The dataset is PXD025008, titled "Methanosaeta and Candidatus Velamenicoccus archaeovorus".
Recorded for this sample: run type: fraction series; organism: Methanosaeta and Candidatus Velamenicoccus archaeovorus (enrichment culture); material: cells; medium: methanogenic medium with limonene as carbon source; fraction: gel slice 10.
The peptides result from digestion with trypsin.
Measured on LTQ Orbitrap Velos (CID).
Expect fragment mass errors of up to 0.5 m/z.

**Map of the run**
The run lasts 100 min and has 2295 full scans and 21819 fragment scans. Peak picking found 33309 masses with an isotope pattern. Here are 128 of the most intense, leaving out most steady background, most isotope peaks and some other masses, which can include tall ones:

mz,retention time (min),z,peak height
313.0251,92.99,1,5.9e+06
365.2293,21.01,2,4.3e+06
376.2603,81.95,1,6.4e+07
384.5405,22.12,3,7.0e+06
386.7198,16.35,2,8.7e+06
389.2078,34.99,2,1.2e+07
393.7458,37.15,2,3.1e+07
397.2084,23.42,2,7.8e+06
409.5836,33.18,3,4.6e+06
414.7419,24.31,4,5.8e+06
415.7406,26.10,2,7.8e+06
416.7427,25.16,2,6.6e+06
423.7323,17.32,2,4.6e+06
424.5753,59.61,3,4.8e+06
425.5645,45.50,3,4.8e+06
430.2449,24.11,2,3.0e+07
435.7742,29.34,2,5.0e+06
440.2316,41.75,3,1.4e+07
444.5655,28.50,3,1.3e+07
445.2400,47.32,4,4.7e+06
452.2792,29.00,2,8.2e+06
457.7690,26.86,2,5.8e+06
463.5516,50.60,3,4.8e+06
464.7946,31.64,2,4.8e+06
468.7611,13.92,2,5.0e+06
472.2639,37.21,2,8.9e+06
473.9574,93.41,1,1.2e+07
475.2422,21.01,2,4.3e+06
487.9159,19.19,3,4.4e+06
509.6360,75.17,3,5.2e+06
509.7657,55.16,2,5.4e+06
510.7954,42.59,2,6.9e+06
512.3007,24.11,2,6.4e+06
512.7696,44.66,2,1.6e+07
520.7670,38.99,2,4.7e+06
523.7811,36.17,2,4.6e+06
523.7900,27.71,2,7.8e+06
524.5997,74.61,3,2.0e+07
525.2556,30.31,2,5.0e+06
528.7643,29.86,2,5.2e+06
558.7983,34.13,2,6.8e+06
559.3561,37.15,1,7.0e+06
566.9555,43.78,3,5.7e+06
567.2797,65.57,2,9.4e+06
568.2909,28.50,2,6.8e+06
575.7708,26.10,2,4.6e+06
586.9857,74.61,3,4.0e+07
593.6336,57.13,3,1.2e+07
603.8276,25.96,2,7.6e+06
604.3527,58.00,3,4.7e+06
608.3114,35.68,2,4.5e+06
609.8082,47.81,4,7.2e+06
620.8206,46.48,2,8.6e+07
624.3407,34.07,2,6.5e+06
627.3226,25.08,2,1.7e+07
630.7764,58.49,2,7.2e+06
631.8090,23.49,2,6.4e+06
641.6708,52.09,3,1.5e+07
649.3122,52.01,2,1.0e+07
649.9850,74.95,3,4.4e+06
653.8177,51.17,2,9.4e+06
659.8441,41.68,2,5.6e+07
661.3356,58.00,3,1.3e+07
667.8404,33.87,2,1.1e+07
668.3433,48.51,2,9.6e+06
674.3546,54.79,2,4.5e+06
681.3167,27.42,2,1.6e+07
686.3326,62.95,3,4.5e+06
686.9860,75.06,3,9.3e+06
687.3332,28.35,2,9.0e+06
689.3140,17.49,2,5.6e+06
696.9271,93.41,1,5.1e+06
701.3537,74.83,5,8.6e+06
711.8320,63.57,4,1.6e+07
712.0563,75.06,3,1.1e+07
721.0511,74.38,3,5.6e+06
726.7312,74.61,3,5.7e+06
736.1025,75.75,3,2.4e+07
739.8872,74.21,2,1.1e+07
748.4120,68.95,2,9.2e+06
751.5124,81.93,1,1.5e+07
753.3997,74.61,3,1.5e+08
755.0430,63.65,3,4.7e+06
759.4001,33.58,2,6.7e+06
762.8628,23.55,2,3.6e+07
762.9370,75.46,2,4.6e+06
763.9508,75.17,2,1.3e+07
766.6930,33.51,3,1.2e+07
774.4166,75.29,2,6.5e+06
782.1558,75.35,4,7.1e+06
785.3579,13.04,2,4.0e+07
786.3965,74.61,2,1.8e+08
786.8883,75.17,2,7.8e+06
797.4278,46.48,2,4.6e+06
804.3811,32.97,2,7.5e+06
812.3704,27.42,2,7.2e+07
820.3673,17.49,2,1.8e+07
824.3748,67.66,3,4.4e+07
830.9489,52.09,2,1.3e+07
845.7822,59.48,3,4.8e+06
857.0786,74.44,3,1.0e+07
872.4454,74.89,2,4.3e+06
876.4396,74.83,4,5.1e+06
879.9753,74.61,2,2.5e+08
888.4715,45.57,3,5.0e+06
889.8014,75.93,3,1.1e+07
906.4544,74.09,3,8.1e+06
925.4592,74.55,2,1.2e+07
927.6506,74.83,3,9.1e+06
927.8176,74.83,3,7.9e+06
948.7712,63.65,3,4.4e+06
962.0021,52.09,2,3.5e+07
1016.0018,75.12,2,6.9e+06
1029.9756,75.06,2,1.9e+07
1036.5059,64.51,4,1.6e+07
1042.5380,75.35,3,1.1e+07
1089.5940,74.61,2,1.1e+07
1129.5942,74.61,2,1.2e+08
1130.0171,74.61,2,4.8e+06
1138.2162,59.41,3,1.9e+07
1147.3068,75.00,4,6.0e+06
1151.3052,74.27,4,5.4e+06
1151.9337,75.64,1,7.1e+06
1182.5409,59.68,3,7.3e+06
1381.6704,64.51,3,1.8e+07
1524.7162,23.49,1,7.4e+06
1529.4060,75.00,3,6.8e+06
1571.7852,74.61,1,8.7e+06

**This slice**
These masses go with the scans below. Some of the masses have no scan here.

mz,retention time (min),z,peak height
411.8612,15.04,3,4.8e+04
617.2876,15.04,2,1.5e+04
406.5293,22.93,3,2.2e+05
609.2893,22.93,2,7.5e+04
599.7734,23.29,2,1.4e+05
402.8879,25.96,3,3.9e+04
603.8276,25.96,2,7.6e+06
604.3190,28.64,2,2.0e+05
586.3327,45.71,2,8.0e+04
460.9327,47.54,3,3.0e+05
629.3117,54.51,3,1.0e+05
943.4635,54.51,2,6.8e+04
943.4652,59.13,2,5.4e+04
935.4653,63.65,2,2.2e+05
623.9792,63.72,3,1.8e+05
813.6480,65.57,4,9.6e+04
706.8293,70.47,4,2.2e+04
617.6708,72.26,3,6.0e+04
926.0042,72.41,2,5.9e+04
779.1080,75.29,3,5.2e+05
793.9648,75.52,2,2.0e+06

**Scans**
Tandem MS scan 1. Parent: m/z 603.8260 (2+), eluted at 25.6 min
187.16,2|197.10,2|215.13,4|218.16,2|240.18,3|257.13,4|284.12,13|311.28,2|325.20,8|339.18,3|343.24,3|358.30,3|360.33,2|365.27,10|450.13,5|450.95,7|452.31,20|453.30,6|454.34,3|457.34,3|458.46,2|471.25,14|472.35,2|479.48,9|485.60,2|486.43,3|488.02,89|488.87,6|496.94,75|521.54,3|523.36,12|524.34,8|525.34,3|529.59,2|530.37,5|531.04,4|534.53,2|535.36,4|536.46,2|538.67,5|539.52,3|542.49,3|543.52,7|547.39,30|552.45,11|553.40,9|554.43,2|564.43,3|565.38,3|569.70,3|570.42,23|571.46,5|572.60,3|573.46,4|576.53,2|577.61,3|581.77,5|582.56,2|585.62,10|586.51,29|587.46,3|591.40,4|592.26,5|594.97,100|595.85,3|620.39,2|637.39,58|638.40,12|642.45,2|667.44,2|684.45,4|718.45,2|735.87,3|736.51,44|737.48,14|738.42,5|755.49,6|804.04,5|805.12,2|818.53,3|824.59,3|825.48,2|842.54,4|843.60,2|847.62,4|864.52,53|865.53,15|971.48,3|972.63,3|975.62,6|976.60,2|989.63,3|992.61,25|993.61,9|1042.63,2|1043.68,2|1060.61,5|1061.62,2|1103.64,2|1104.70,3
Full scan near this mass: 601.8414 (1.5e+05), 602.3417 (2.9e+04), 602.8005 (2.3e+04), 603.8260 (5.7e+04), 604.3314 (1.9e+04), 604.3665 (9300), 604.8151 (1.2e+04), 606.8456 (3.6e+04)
Identified fragments: 218.16 -> y2 +AK, 365.27 -> y3 +F, 452.31 -> y4 +S, 523.36 -> y5 +A, 637.39 -> y6 +N, 736.51 -> y7 +V, 864.52 -> y8 +Q, 992.61 -> y9 +Q, 496.94 -> y9 2+, 547.39 -> y10 2+ +T, 215.13 -> b2 +LT, 343.24 -> b3 +Q, 471.25 -> b4 +Q, 570.42 -> b5 +V, 684.45 -> b6 +N, 755.49 -> b7 +A, 842.54 -> b8 +S, 989.63 -> b9 +F, 1060.61 -> b10 +A, 718.45 -> y7-H2O, 975.62 -> y9-NH3, 488.02 -> y9-H2O 2+, 325.20 -> b3-H2O, 552.45 -> b5-H2O, 667.44 -> b6-NH3, 971.48 -> b9-H2O, 1042.63 -> b10-H2O, 187.16 -> a2, 594.97 -> precursor-H2O 2+, 472.35 -> b4 13C, 571.46 -> b5 13C, 638.40 -> y6 13C, 843.60 -> b8 13C, 865.53 -> y8 13C, 976.60 -> y9-NH3 13C, 993.61 -> y9 13C, 1061.62 -> b10 13C
Shortlist:
1. LTQQVNASFAK: 0.99

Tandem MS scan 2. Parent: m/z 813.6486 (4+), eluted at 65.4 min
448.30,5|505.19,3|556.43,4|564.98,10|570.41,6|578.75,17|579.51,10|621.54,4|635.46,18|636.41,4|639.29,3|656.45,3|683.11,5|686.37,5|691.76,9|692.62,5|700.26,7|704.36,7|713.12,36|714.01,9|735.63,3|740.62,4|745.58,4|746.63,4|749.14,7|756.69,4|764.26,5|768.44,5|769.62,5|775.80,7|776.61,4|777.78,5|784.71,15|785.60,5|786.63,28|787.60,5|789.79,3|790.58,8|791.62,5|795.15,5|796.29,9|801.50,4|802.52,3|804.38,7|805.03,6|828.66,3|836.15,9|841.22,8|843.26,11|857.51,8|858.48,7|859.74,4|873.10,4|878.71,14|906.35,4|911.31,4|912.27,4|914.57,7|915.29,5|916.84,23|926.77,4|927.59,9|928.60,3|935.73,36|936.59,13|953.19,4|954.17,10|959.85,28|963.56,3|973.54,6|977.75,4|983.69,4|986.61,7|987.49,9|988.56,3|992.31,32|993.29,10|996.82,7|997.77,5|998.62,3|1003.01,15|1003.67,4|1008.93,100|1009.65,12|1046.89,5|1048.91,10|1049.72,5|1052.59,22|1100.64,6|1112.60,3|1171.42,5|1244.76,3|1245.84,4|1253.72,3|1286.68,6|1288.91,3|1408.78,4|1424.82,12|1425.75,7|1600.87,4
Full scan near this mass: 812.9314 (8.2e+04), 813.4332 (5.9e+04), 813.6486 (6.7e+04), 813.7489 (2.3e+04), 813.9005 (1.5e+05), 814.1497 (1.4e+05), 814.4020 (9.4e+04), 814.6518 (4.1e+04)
Identified fragments: 448.30 -> y4, 927.59 -> y8, 1112.60 -> y10 +NA, 1424.82 -> y13 +PQS, 713.12 -> y13 2+, 786.63 -> y14 2+ +F, 843.26 -> y15 2+ +L, 992.31 -> y18 2+ +INA, 1048.91 -> y19 2+ +I, 836.15 -> y23 3+, 916.84 -> y25 3+ +NQ, 959.85 -> y26 3+ +E, 1008.93 -> y27 3+ +F, 1052.59 -> y28 3+ +M, 505.19 -> b4, 578.75 -> b10 2+, 635.46 -> b11 2+ +I, 691.76 -> b12 2+ +I, 784.71 -> b14 2+ +NA, 841.22 -> b15 2+ +L, 914.57 -> b16 2+ +F, 878.71 -> y16 2+ or y24 3+, 935.73 -> y17 2+ or b25 3+, 928.60 -> y8 13C, 1425.75 -> y13 13C
Shortlist:
1. PMFENQTNGHIINALFPQSNAHNIDLMGK: 0.99

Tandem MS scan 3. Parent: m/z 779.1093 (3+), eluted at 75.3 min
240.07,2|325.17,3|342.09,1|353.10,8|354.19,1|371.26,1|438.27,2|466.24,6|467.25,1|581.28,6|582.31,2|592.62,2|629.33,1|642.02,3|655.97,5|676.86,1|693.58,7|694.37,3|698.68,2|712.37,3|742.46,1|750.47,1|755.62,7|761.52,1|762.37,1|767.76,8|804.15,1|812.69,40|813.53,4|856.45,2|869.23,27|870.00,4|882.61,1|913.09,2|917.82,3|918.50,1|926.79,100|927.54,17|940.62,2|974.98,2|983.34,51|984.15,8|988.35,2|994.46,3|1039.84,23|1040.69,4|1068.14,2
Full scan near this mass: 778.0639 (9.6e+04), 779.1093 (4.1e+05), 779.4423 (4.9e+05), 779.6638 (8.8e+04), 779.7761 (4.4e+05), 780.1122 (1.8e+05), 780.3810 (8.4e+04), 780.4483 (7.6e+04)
Identified fragments: 592.62 -> y10 2+, 642.02 -> y11 2+ +V, 755.62 -> y13 2+ +NL, 812.69 -> y14 2+ +N, 869.23 -> y15 2+ +I, 926.79 -> y16 2+ +D, 983.34 -> y17 2+ +I, 655.97 -> y17 3+, 1039.84 -> y18 2+ +I, 693.58 -> y18 3+, 712.37 -> b6, 353.10 -> b3-H2O, 581.28 -> b5-H2O, 354.19 -> b3-H2O 13C, 582.31 -> b5-H2O 13C
Shortlist:
1. EQIIDINNLVQVVDRLNLAR: 0.99

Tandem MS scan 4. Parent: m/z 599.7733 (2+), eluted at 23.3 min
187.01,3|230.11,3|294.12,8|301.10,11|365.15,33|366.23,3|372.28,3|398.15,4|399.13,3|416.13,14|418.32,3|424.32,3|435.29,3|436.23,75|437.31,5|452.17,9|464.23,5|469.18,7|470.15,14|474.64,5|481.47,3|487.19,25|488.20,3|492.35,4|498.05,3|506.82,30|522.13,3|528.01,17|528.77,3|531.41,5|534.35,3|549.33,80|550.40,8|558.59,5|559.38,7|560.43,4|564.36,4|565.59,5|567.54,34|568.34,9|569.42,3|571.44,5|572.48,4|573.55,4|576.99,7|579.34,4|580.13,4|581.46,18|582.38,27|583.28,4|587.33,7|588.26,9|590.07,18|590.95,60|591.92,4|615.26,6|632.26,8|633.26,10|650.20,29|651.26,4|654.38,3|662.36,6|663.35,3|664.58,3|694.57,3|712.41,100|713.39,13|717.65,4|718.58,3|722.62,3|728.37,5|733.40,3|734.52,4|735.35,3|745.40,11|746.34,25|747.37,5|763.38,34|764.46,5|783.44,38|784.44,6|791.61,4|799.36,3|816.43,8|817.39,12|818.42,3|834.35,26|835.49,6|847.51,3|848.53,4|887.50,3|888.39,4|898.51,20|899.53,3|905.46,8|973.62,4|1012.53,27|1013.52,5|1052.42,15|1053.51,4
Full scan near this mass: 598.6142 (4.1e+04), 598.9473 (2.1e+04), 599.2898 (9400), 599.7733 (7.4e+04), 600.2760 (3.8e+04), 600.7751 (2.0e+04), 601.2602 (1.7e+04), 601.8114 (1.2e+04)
Identified fragments: 294.12 -> y2 +M[+15.9949]K, 365.15 -> y3 +A, 436.23 -> y4 +A, 549.33 -> y5 +L, 712.41 -> y6 +Y, 783.44 -> y7 +A, 898.51 -> y8 +D, 1012.53 -> y9 +N, 506.82 -> y9 2+, 187.01 -> b2 +GE, 301.10 -> b3 +N, 416.13 -> b4 +D, 487.19 -> b5 +A, 650.20 -> b6 +Y, 763.38 -> b7 +L, 834.35 -> b8 +A, 905.46 -> b9 +A, 1052.42 -> b10 +M[+15.9949], 398.15 -> b4-H2O, 469.18 -> b5-H2O, 470.15 -> b5-NH3, 632.26 -> b6-H2O, 633.26 -> b6-NH3, 745.40 -> b7-H2O, 746.34 -> b7-NH3, 816.43 -> b8-H2O, 817.39 -> b8-NH3, 888.39 -> b9-NH3, 590.95 -> precursor-H2O 2+, 366.23 -> y3 13C, 437.31 -> y4 13C, 488.20 -> b5 13C, 550.40 -> y5 13C, 651.26 -> b6 13C, 713.39 -> y6 13C, 747.37 -> b7-NH3 13C, 764.46 -> b7 13C, 784.44 -> y7 13C, 818.42 -> b8-NH3 13C, 835.49 -> b8 13C, 899.53 -> y8 13C, 1013.52 -> y9 13C, 1053.51 -> b10 13C
Shortlist:
1. GENDAYLAAM[+15.9949]K: 0.99

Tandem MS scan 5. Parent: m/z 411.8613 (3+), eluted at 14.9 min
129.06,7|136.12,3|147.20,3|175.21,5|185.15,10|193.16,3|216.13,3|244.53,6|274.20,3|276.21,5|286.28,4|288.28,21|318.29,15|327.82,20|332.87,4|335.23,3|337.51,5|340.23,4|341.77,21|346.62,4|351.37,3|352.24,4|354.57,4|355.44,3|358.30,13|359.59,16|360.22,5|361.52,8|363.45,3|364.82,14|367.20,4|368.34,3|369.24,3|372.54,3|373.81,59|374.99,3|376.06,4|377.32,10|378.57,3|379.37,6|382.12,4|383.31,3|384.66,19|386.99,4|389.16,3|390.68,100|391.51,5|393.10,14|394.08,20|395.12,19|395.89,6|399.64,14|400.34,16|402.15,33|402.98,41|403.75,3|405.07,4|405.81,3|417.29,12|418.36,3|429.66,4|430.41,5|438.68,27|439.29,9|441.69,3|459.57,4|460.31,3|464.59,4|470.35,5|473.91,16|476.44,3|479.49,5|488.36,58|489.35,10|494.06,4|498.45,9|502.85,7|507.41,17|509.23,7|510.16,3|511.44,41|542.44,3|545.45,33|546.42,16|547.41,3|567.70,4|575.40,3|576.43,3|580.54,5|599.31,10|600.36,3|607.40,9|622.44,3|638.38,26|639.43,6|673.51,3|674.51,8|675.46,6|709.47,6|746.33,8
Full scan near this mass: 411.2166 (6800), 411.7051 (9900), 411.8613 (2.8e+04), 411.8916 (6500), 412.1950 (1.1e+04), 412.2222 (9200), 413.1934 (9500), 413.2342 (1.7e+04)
Identified fragments: 175.21 -> y1 +R, 288.28 -> y2 +I, 417.29 -> y3 +E, 488.36 -> y4 +A, 318.29 -> y5 2+ +M[+15.9949], 390.68 -> y7 2+ +SG, 438.68 -> y8 2+ +P, 507.41 -> y9 2+ +H, 393.10 -> y10 3+ +Y, 358.30 -> b3 +GYH, 542.44 -> b5 +PS, 599.31 -> b6 +G, 746.33 -> b7 +M[+15.9949], 373.81 -> b7 2+, 473.91 -> b9 2+ +AE, 364.82 -> b7-H2O 2+, 400.34 -> b8-H2O 2+ or y3-NH3, 136.12 -> imm. Y, 418.36 -> y3 13C, 489.35 -> y4 13C, 600.36 -> b6 13C
Shortlist:
1. GYHPSGM[+15.9949]AEIR: 0.99

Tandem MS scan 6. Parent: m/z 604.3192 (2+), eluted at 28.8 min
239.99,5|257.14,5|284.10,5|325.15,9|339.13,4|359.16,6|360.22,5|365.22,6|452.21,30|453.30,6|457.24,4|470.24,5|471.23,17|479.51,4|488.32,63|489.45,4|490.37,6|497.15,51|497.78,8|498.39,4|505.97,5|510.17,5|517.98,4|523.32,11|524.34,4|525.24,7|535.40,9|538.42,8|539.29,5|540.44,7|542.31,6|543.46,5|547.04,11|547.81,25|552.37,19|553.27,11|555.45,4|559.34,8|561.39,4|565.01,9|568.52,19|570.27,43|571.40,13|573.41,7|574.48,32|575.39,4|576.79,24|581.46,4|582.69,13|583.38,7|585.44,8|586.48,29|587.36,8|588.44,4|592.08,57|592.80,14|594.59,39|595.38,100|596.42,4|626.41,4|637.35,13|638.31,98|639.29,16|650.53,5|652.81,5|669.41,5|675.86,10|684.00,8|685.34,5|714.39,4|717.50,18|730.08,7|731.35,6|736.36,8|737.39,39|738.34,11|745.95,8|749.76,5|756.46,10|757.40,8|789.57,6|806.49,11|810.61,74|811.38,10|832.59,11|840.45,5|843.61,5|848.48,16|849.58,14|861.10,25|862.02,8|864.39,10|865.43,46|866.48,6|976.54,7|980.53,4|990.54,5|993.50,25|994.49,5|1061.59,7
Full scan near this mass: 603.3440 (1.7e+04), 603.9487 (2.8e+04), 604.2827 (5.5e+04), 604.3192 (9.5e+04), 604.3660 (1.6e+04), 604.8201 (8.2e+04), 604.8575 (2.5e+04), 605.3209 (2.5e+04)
Relative to scan 1, this peptide measures about 0.99 Da heavier. Recurring here: that scan's b4, b5, y3, y4, y5, y9 2+ and y10 2+.
Identified fragments: 365.22 -> y3 +FAK, 452.21 -> y4 +S, 523.32 -> y5 +A, 638.31 -> y6 +N[+0.9840], 737.39 -> y7 +V, 865.43 -> y8 +Q, 993.50 -> y9 +Q, 497.15 -> y9 2+, 547.81 -> y10 2+ +T, 471.23 -> b4, 570.27 -> b5 +V, 685.34 -> b6 +N[+0.9840], 756.46 -> b7 +A, 990.54 -> b9 +SF, 1061.59 -> b10 +A, 976.54 -> y9-NH3, 325.15 -> b3-H2O, 552.37 -> b5-H2O, 542.31 -> a5, 595.38 -> precursor-H2O 2+, 524.34 -> y5 13C, 571.40 -> b5 13C, 639.29 -> y6 13C, 866.48 -> y8 13C, 994.49 -> y9 13C
Shortlist:
1. LTQQVN[+0.9840]ASFAK: 0.99

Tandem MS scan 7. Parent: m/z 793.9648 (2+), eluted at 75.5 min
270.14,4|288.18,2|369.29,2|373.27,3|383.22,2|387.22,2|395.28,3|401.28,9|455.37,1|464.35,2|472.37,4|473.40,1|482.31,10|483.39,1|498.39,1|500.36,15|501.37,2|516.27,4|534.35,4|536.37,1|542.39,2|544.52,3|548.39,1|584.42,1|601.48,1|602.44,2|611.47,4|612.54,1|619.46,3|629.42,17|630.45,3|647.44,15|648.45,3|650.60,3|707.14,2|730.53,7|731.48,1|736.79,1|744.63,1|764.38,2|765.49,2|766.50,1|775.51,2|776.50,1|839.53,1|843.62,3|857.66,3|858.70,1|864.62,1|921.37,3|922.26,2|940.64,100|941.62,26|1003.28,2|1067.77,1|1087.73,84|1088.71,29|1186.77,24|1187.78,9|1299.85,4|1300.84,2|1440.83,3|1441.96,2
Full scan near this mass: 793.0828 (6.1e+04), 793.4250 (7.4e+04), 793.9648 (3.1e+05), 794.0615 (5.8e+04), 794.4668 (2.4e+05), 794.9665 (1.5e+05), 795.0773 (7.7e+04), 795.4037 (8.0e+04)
Identified fragments: 730.53 -> y6, 843.62 -> y7 +L, 940.64 -> y8 +P, 1087.73 -> y9 +F, 544.52 -> y9 2+, 1186.77 -> y10 +V, 650.60 -> y11 2+ +I, 288.18 -> b3 +SSI, 401.28 -> b4 +I, 500.36 -> b5 +V, 647.44 -> b6 +F, 857.66 -> b8 +PL, 1067.77 -> b10 +PL, 1440.83 -> b13 +EML, 270.14 -> b3-H2O, 383.22 -> b4-H2O, 482.31 -> b5-H2O, 629.42 -> b6-H2O, 472.37 -> a5, 619.46 -> a6, 483.39 -> b5-H2O 13C, 501.37 -> b5 13C, 648.45 -> b6 13C, 731.48 -> y6 13C, 858.70 -> b8 13C, 941.62 -> y8 13C, 1088.71 -> y9 13C, 1187.78 -> y10 13C, 1441.96 -> b13 13C
Shortlist:
1. SSIIVFPLPLEMLK: 0.99

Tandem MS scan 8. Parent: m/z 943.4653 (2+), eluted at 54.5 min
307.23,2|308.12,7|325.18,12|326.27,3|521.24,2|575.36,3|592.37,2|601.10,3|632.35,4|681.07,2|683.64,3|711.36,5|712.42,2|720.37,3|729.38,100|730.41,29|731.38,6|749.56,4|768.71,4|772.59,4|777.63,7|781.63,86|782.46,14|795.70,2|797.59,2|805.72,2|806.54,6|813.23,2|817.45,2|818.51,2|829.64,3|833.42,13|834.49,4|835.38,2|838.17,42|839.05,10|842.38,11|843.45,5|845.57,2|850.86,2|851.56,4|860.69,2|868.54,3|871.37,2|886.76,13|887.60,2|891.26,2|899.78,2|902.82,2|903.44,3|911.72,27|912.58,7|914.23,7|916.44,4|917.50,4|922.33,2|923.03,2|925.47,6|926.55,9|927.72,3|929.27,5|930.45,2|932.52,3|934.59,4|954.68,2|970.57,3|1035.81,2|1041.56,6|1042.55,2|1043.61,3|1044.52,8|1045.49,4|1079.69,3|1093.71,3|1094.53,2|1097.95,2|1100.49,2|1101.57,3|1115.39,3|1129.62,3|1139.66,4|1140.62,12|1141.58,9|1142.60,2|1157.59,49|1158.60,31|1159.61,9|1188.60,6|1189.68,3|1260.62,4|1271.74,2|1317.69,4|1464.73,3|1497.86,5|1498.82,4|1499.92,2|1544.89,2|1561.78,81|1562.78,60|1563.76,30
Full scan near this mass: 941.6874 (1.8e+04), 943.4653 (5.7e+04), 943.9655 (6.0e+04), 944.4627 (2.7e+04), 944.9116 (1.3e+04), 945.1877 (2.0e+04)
Identified fragments: 575.36 -> y5, 632.35 -> y6 +G, 729.38 -> y7 +P, 842.38 -> y8 +I, 970.57 -> y9 +Q, 1041.56 -> y10 +A, 1188.60 -> y11 +M[+15.9949], 1317.69 -> y12 +E, 1464.73 -> y13 +F, 1561.78 -> y14 +P, 781.63 -> y14 2+, 838.17 -> y15 2+ +I, 886.76 -> y16 2+ +P, 325.18 -> b3 +NPI, 916.44 -> b8, 1044.52 -> b9 +Q, 1157.59 -> b10 +I, 711.36 -> y7-H2O, 307.23 -> b3-H2O, 308.12 -> b3-NH3, 1139.66 -> b10-H2O, 1140.62 -> b10-NH3, 817.45 -> a7, 1129.62 -> a10, 730.41 -> y7 13C, 843.45 -> y8 13C, 1042.55 -> y10 13C, 1045.49 -> b9 13C, 1141.58 -> b10-NH3 13C, 1158.60 -> b10 13C, 1189.68 -> y11 13C, 1562.78 -> y14 13C
Shortlist:
1. NPIPFEM[+15.9949]AQIPGPEMAK: 0.99

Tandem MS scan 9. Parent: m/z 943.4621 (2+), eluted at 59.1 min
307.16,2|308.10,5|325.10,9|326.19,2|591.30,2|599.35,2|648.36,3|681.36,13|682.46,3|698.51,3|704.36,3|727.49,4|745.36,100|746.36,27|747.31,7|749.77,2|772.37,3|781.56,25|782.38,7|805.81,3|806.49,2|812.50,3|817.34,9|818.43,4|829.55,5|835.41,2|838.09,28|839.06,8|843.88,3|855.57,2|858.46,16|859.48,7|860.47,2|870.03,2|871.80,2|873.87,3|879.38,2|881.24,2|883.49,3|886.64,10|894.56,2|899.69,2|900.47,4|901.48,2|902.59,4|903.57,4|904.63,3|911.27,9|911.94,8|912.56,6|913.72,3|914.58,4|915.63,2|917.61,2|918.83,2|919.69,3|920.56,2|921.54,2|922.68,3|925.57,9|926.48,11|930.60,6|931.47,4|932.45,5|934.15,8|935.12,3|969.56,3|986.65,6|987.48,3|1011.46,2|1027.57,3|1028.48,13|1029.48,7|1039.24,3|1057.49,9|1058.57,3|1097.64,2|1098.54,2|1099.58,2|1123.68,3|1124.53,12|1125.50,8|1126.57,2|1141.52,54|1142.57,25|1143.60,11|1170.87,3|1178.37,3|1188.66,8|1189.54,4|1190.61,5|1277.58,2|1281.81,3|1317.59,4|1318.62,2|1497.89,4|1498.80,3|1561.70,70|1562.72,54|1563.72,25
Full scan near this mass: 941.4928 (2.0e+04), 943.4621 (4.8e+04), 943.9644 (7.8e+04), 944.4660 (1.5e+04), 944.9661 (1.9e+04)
Same precursor as scan 8, but 5 min later. A modification may sit on another residue here, which would move the fragments between the two sites. Shared peaks include that scan's b3, y11, y12, y14, y14 2+, y15 2+ and y16 2+.
Identified fragments: 591.30 -> y5, 648.36 -> y6 +G, 745.36 -> y7 +P, 858.46 -> y8 +I, 1057.49 -> y10 +AQ, 1188.66 -> y11 +M, 1317.59 -> y12 +E, 1561.70 -> y14 +PF, 781.56 -> y14 2+, 838.09 -> y15 2+ +I, 886.64 -> y16 2+ +P, 325.10 -> b3 +NPI, 900.47 -> b8, 1028.48 -> b9 +Q, 1141.52 -> b10 +I, 307.16 -> b3-H2O, 308.10 -> b3-NH3, 681.36 -> b6-NH3, 812.50 -> b7-NH3, 1011.46 -> b9-NH3, 1124.53 -> b10-NH3, 1277.58 -> b12-H2O, 682.46 -> b6-NH3 13C, 746.36 -> y7 13C, 859.48 -> y8 13C, 901.48 -> b8 13C, 1029.48 -> b9 13C, 1058.57 -> y10 13C, 1125.50 -> b10-NH3 13C, 1142.57 -> b10 13C, 1189.54 -> y11 13C, 1318.62 -> y12 13C, 1562.72 -> y14 13C
Shortlist:
1. NPIPFEMAQIPGPEM[+15.9949]AK: 0.99

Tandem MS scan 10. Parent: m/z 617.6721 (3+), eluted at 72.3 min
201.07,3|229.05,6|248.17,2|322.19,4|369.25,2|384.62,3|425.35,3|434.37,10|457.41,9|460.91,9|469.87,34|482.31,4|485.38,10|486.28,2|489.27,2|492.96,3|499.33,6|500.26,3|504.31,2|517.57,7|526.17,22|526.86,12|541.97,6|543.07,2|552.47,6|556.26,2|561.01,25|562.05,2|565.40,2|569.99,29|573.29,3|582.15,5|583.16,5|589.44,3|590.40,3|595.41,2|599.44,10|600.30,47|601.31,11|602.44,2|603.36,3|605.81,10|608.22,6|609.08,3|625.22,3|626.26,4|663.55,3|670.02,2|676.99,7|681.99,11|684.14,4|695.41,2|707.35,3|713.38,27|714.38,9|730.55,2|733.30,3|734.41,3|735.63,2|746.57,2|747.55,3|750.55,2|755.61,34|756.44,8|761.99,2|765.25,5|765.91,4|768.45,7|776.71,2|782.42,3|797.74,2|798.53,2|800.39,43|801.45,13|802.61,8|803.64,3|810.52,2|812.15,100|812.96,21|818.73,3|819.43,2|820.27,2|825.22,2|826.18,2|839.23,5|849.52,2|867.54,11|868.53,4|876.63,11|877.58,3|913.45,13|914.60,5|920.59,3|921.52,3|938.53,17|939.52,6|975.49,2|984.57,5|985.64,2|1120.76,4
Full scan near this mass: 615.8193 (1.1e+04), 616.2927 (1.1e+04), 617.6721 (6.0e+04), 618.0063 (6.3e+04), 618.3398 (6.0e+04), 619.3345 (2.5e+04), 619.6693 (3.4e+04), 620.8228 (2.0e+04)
Identified fragments: 322.19 -> y2 +FR, 485.38 -> y3 +Y, 713.38 -> y5 +ID, 800.39 -> y6 +S, 913.45 -> y7 +I, 457.41 -> y7 2+, 984.57 -> y8 +A, 676.99 -> y12 2+, 812.15 -> y15 2+ +SAL, 499.33 -> b5, 768.45 -> b8 +TPA, 867.54 -> b9 +V, 434.37 -> b9 2+, 938.53 -> b10 +A, 469.87 -> b10 2+, 526.17 -> b11 2+ +I, 569.99 -> b12 2+ +S, 782.42 -> y6-H2O, 482.31 -> b5-NH3, 849.52 -> b9-H2O, 460.91 -> b10-H2O 2+, 561.01 -> b12-H2O 2+, 600.30 -> y4 or b6, 486.28 -> y3 13C, 500.26 -> b5 13C, 714.38 -> y5 13C, 801.45 -> y6 13C, 868.53 -> b9 13C, 914.60 -> y7 13C, 939.52 -> b10 13C, 985.64 -> y8 13C
Shortlist:
1. QVSALTPAVAISIDYFR: 0.99

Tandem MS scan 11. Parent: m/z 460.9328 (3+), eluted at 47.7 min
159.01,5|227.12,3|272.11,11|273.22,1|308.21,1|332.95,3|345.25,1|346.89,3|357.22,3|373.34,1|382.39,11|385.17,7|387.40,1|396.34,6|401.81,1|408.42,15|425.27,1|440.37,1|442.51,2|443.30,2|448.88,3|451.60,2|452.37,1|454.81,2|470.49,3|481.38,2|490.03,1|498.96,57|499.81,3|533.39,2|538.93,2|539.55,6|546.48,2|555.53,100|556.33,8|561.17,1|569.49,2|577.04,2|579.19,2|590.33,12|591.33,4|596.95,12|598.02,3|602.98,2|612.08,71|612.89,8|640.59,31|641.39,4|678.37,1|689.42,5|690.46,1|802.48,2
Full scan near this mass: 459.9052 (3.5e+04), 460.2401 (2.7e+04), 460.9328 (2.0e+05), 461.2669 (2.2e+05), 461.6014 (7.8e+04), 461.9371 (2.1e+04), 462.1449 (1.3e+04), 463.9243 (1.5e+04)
Identified fragments: nothing assigned
Shortlist: no peptide assigned

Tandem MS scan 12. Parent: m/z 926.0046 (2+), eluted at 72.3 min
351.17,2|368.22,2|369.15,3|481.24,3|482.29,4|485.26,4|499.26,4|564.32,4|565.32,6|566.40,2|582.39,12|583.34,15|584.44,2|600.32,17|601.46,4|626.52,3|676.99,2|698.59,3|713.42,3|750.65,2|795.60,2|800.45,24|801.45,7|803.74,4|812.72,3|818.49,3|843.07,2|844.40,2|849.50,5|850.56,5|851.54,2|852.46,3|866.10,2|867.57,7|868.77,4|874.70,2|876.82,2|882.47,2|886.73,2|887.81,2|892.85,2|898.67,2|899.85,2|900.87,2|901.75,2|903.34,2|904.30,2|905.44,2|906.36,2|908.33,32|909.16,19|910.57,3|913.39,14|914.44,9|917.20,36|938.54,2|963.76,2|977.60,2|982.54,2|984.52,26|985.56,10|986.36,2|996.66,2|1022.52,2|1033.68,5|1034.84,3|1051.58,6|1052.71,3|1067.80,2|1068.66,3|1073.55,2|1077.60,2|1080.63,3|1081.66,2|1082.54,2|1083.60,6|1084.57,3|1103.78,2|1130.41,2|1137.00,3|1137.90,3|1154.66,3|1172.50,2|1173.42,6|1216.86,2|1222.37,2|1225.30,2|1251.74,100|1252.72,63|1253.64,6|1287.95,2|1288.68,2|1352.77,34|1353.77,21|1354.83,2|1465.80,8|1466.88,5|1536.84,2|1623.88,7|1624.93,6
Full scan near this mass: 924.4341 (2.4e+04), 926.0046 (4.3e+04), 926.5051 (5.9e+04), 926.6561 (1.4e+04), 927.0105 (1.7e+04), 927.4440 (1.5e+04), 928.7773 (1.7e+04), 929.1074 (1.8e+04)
The same neutral mass as scan 10, in a different charge state and at about the same time. Shared peaks include scan 10's b9, b10, y3, y5, y6, y7, y8 and y12 2+.
Identified fragments: 485.26 -> y3 +YFR, 713.42 -> y5 +ID, 800.45 -> y6 +S, 913.39 -> y7 +I, 984.52 -> y8 +A, 1083.60 -> y9 +V, 1154.66 -> y10 +A, 1352.77 -> y12 +TP, 676.99 -> y12 2+, 1465.80 -> y13 +L, 1623.88 -> y15 +SA, 499.26 -> b5, 867.57 -> b9, 938.54 -> b10 +A, 1051.58 -> b11 +I, 368.22 -> b4-H2O, 369.15 -> b4-NH3, 481.24 -> b5-H2O, 482.29 -> b5-NH3, 582.39 -> b6-H2O, 583.34 -> b6-NH3, 849.50 -> b9-H2O, 850.56 -> b9-NH3, 1033.68 -> b11-H2O, 910.57 -> a10, 600.32 -> y4 or b6, 1251.74 -> y11 or b13, 917.20 -> precursor-H2O 2+, 584.44 -> b6-NH3 13C, 801.45 -> y6 13C, 851.54 -> b9-NH3 13C, 868.77 -> b9 13C, 914.44 -> y7 13C, 985.56 -> y8 13C, 1034.84 -> b11-H2O 13C, 1052.71 -> b11 13C, 1084.57 -> y9 13C, 1353.77 -> y12 13C, 1466.88 -> y13 13C, 1624.93 -> y15 13C
Shortlist:
1. QVSALTPAVAISIDYFR: 0.99

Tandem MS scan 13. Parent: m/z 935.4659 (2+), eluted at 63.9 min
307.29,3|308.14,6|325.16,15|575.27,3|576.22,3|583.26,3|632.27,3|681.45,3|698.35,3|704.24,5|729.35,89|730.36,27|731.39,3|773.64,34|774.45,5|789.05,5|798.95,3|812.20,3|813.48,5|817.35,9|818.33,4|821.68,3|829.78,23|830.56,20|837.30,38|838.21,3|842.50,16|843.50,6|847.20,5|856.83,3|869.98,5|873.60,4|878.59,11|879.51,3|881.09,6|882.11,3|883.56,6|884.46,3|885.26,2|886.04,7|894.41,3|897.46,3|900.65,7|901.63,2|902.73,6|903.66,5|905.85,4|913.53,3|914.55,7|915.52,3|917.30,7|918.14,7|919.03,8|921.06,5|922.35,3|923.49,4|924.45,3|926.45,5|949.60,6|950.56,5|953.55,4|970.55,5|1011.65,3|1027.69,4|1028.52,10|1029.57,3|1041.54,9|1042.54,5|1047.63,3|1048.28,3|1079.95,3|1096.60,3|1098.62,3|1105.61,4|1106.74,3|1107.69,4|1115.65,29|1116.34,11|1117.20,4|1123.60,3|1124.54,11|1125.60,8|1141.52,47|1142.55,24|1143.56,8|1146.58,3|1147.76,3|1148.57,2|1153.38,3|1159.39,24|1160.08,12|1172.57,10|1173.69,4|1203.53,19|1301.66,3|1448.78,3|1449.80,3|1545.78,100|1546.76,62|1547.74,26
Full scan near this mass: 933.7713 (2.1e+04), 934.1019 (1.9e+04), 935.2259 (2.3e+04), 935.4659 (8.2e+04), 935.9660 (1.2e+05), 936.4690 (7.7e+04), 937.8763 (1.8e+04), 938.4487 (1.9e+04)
Against scan 9, this peptide measures about 15.99 Da lighter. Recurring here: that scan's b3, b9 and b10. Moved by the same mass: that scan's y5 to 575.27, y6 to 632.27, y7 to 729.35, y8 to 842.50, y10 to 1041.54.
Identified fragments: 575.27 -> y5, 632.27 -> y6 +G, 729.35 -> y7 +P, 842.50 -> y8 +I, 970.55 -> y9 +Q, 1041.54 -> y10 +A, 1172.57 -> y11 +M, 1301.66 -> y12 +E, 1448.78 -> y13 +F, 1545.78 -> y14 +P, 773.64 -> y14 2+, 829.78 -> y15 2+ +I, 878.59 -> y16 2+ +P, 325.16 -> b3 +NPI, 698.35 -> b6 +PFE, 1028.52 -> b9 +MAQ, 1141.52 -> b10 +I, 953.55 -> y9-NH3, 308.14 -> b3-NH3, 681.45 -> b6-NH3, 1123.60 -> b10-H2O, 1124.54 -> b10-NH3, 730.36 -> y7 13C, 843.50 -> y8 13C, 1029.57 -> b9 13C, 1042.54 -> y10 13C, 1125.60 -> b10-NH3 13C, 1142.55 -> b10 13C, 1173.69 -> y11 13C, 1449.80 -> y13 13C, 1546.76 -> y14 13C
Shortlist:
1. NPIPFEMAQIPGPEMAK: 0.99

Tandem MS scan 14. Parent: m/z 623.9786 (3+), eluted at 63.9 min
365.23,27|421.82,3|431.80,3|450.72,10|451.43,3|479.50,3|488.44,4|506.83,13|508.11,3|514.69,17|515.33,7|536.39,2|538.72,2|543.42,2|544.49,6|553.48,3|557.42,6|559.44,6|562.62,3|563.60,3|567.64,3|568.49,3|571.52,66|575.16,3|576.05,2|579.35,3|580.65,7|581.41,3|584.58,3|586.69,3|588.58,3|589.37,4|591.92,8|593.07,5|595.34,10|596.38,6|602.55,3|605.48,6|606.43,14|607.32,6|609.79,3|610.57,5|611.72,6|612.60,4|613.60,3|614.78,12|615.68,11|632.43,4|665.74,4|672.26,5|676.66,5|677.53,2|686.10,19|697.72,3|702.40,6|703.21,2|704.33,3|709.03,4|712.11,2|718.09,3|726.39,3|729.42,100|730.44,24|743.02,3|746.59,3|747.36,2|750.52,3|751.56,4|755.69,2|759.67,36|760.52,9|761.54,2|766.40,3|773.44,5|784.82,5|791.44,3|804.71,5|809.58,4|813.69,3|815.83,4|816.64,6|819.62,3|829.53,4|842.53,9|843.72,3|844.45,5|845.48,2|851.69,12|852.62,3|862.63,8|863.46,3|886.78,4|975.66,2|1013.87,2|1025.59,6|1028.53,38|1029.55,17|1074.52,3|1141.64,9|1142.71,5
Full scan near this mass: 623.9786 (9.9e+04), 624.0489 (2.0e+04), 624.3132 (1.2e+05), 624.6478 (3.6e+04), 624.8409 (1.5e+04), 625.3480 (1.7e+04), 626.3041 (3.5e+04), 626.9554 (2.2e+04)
Same neutral mass as scan 13, in a different charge state and at about the same time. Recurring here: that scan's b9, b10, y6, y7 and y8.
Identified fragments: 632.43 -> y6, 729.42 -> y7 +P, 365.23 -> y7 2+, 842.53 -> y8 +I, 829.53 -> b7, 450.72 -> b8 2+ +A, 1028.53 -> b9 +Q, 514.69 -> b9 2+, 1141.64 -> b10 +I, 571.52 -> b10 2+, 730.44 -> y7 13C, 843.72 -> y8 13C, 1029.55 -> b9 13C, 1142.71 -> b10 13C
Shortlist:
1. NPIPFEMAQIPGPEMAK: 0.99

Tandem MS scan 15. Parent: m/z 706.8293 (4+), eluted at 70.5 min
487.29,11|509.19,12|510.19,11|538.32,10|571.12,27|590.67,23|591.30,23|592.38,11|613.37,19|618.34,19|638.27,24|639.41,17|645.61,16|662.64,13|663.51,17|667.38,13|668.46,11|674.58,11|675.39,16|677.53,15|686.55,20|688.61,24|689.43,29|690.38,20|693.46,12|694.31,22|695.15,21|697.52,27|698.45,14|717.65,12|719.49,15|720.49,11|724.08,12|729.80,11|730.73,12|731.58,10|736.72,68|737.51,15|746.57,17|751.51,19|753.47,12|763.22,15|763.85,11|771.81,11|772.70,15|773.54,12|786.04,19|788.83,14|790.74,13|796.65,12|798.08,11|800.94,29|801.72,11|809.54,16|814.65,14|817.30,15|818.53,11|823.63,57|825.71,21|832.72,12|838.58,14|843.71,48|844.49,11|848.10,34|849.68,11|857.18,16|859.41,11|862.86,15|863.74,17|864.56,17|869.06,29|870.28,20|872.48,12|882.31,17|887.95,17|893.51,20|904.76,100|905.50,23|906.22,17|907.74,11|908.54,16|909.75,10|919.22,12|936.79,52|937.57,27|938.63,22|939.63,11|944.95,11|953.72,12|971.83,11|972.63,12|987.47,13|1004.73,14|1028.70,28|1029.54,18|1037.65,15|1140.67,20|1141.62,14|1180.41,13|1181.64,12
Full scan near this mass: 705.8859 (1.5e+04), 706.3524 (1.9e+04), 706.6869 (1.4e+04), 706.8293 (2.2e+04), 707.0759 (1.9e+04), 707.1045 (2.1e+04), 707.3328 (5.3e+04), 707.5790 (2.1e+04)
Identified fragments: nothing assigned
Shortlist: no peptide assigned

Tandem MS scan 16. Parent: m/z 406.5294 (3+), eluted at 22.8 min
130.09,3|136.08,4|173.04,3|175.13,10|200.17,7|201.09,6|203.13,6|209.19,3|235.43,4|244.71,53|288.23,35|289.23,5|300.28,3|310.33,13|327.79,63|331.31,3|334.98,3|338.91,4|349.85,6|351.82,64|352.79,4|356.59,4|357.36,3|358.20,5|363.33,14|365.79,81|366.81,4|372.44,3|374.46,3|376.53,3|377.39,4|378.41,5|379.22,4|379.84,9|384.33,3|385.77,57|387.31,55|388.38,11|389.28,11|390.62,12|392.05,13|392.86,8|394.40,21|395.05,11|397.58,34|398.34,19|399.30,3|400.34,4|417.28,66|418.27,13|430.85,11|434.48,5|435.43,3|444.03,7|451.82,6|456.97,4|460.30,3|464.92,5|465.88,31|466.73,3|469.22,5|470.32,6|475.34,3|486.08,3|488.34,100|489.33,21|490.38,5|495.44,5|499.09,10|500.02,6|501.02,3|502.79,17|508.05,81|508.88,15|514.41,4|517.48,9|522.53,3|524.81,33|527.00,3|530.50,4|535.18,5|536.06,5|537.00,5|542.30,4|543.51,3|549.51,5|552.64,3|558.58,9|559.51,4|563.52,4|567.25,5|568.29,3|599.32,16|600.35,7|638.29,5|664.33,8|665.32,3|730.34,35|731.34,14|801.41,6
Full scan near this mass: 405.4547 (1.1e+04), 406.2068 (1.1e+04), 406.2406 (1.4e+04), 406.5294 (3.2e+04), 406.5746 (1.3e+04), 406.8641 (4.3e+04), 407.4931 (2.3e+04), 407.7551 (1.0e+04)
Compared with scan 5, this peptide measures about 16.00 Da lighter. The peaks in common include scan 5's b3, b5, b6, y1, y2, y3 and y4. Moved by the same mass, divided by the ion's charge: scan 5's b7 to 730.34, b7 2+ to 365.79, b9 2+ to 465.88, y5 2+ to 310.33, y8 2+ to 430.85.
Identified fragments: 175.13 -> y1 +R, 288.23 -> y2 +I, 417.28 -> y3 +E, 488.34 -> y4 +A, 244.71 -> y4 2+, 310.33 -> y5 2+ +M, 430.85 -> y8 2+ +PSG, 499.09 -> y9 2+ +H, 358.20 -> b3 +GYH, 542.30 -> b5 +PS, 599.32 -> b6 +G, 730.34 -> b7 +M, 365.79 -> b7 2+, 801.41 -> b8 +A, 465.88 -> b9 2+ +E, 470.32 -> y4-H2O, 203.13 -> b2-H2O, 136.08 -> imm. Y, 418.27 -> y3 13C, 489.33 -> y4 13C, 600.35 -> b6 13C, 731.34 -> b7 13C
Shortlist:
1. GYHPSGMAEIR: 0.99

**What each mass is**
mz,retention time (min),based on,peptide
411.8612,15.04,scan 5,GYHPSGM[+15.9949]AEIR
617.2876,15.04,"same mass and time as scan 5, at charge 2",GYHPSGM[+15.9949]AEIR
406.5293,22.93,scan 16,GYHPSGMAEIR
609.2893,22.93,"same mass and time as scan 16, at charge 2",GYHPSGMAEIR
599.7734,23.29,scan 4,GENDAYLAAM[+15.9949]K
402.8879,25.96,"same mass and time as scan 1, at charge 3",LTQQVNASFAK
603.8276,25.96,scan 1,LTQQVNASFAK
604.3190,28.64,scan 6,LTQQVN[+0.9840]ASFAK
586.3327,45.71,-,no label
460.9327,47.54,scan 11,no label
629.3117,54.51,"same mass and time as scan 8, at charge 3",NPIPFEM[+15.9949]AQIPGPEMAK
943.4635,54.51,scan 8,NPIPFEM[+15.9949]AQIPGPEMAK
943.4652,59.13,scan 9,NPIPFEMAQIPGPEM[+15.9949]AK
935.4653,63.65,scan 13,NPIPFEMAQIPGPEMAK
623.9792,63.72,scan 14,NPIPFEMAQIPGPEMAK
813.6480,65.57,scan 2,PMFENQTNGHIINALFPQSNAHNIDLMGK
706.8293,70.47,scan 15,no label
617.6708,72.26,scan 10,QVSALTPAVAISIDYFR
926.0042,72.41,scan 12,QVSALTPAVAISIDYFR
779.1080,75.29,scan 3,EQIIDINNLVQVVDRLNLAR
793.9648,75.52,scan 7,SSIIVFPLPLEMLK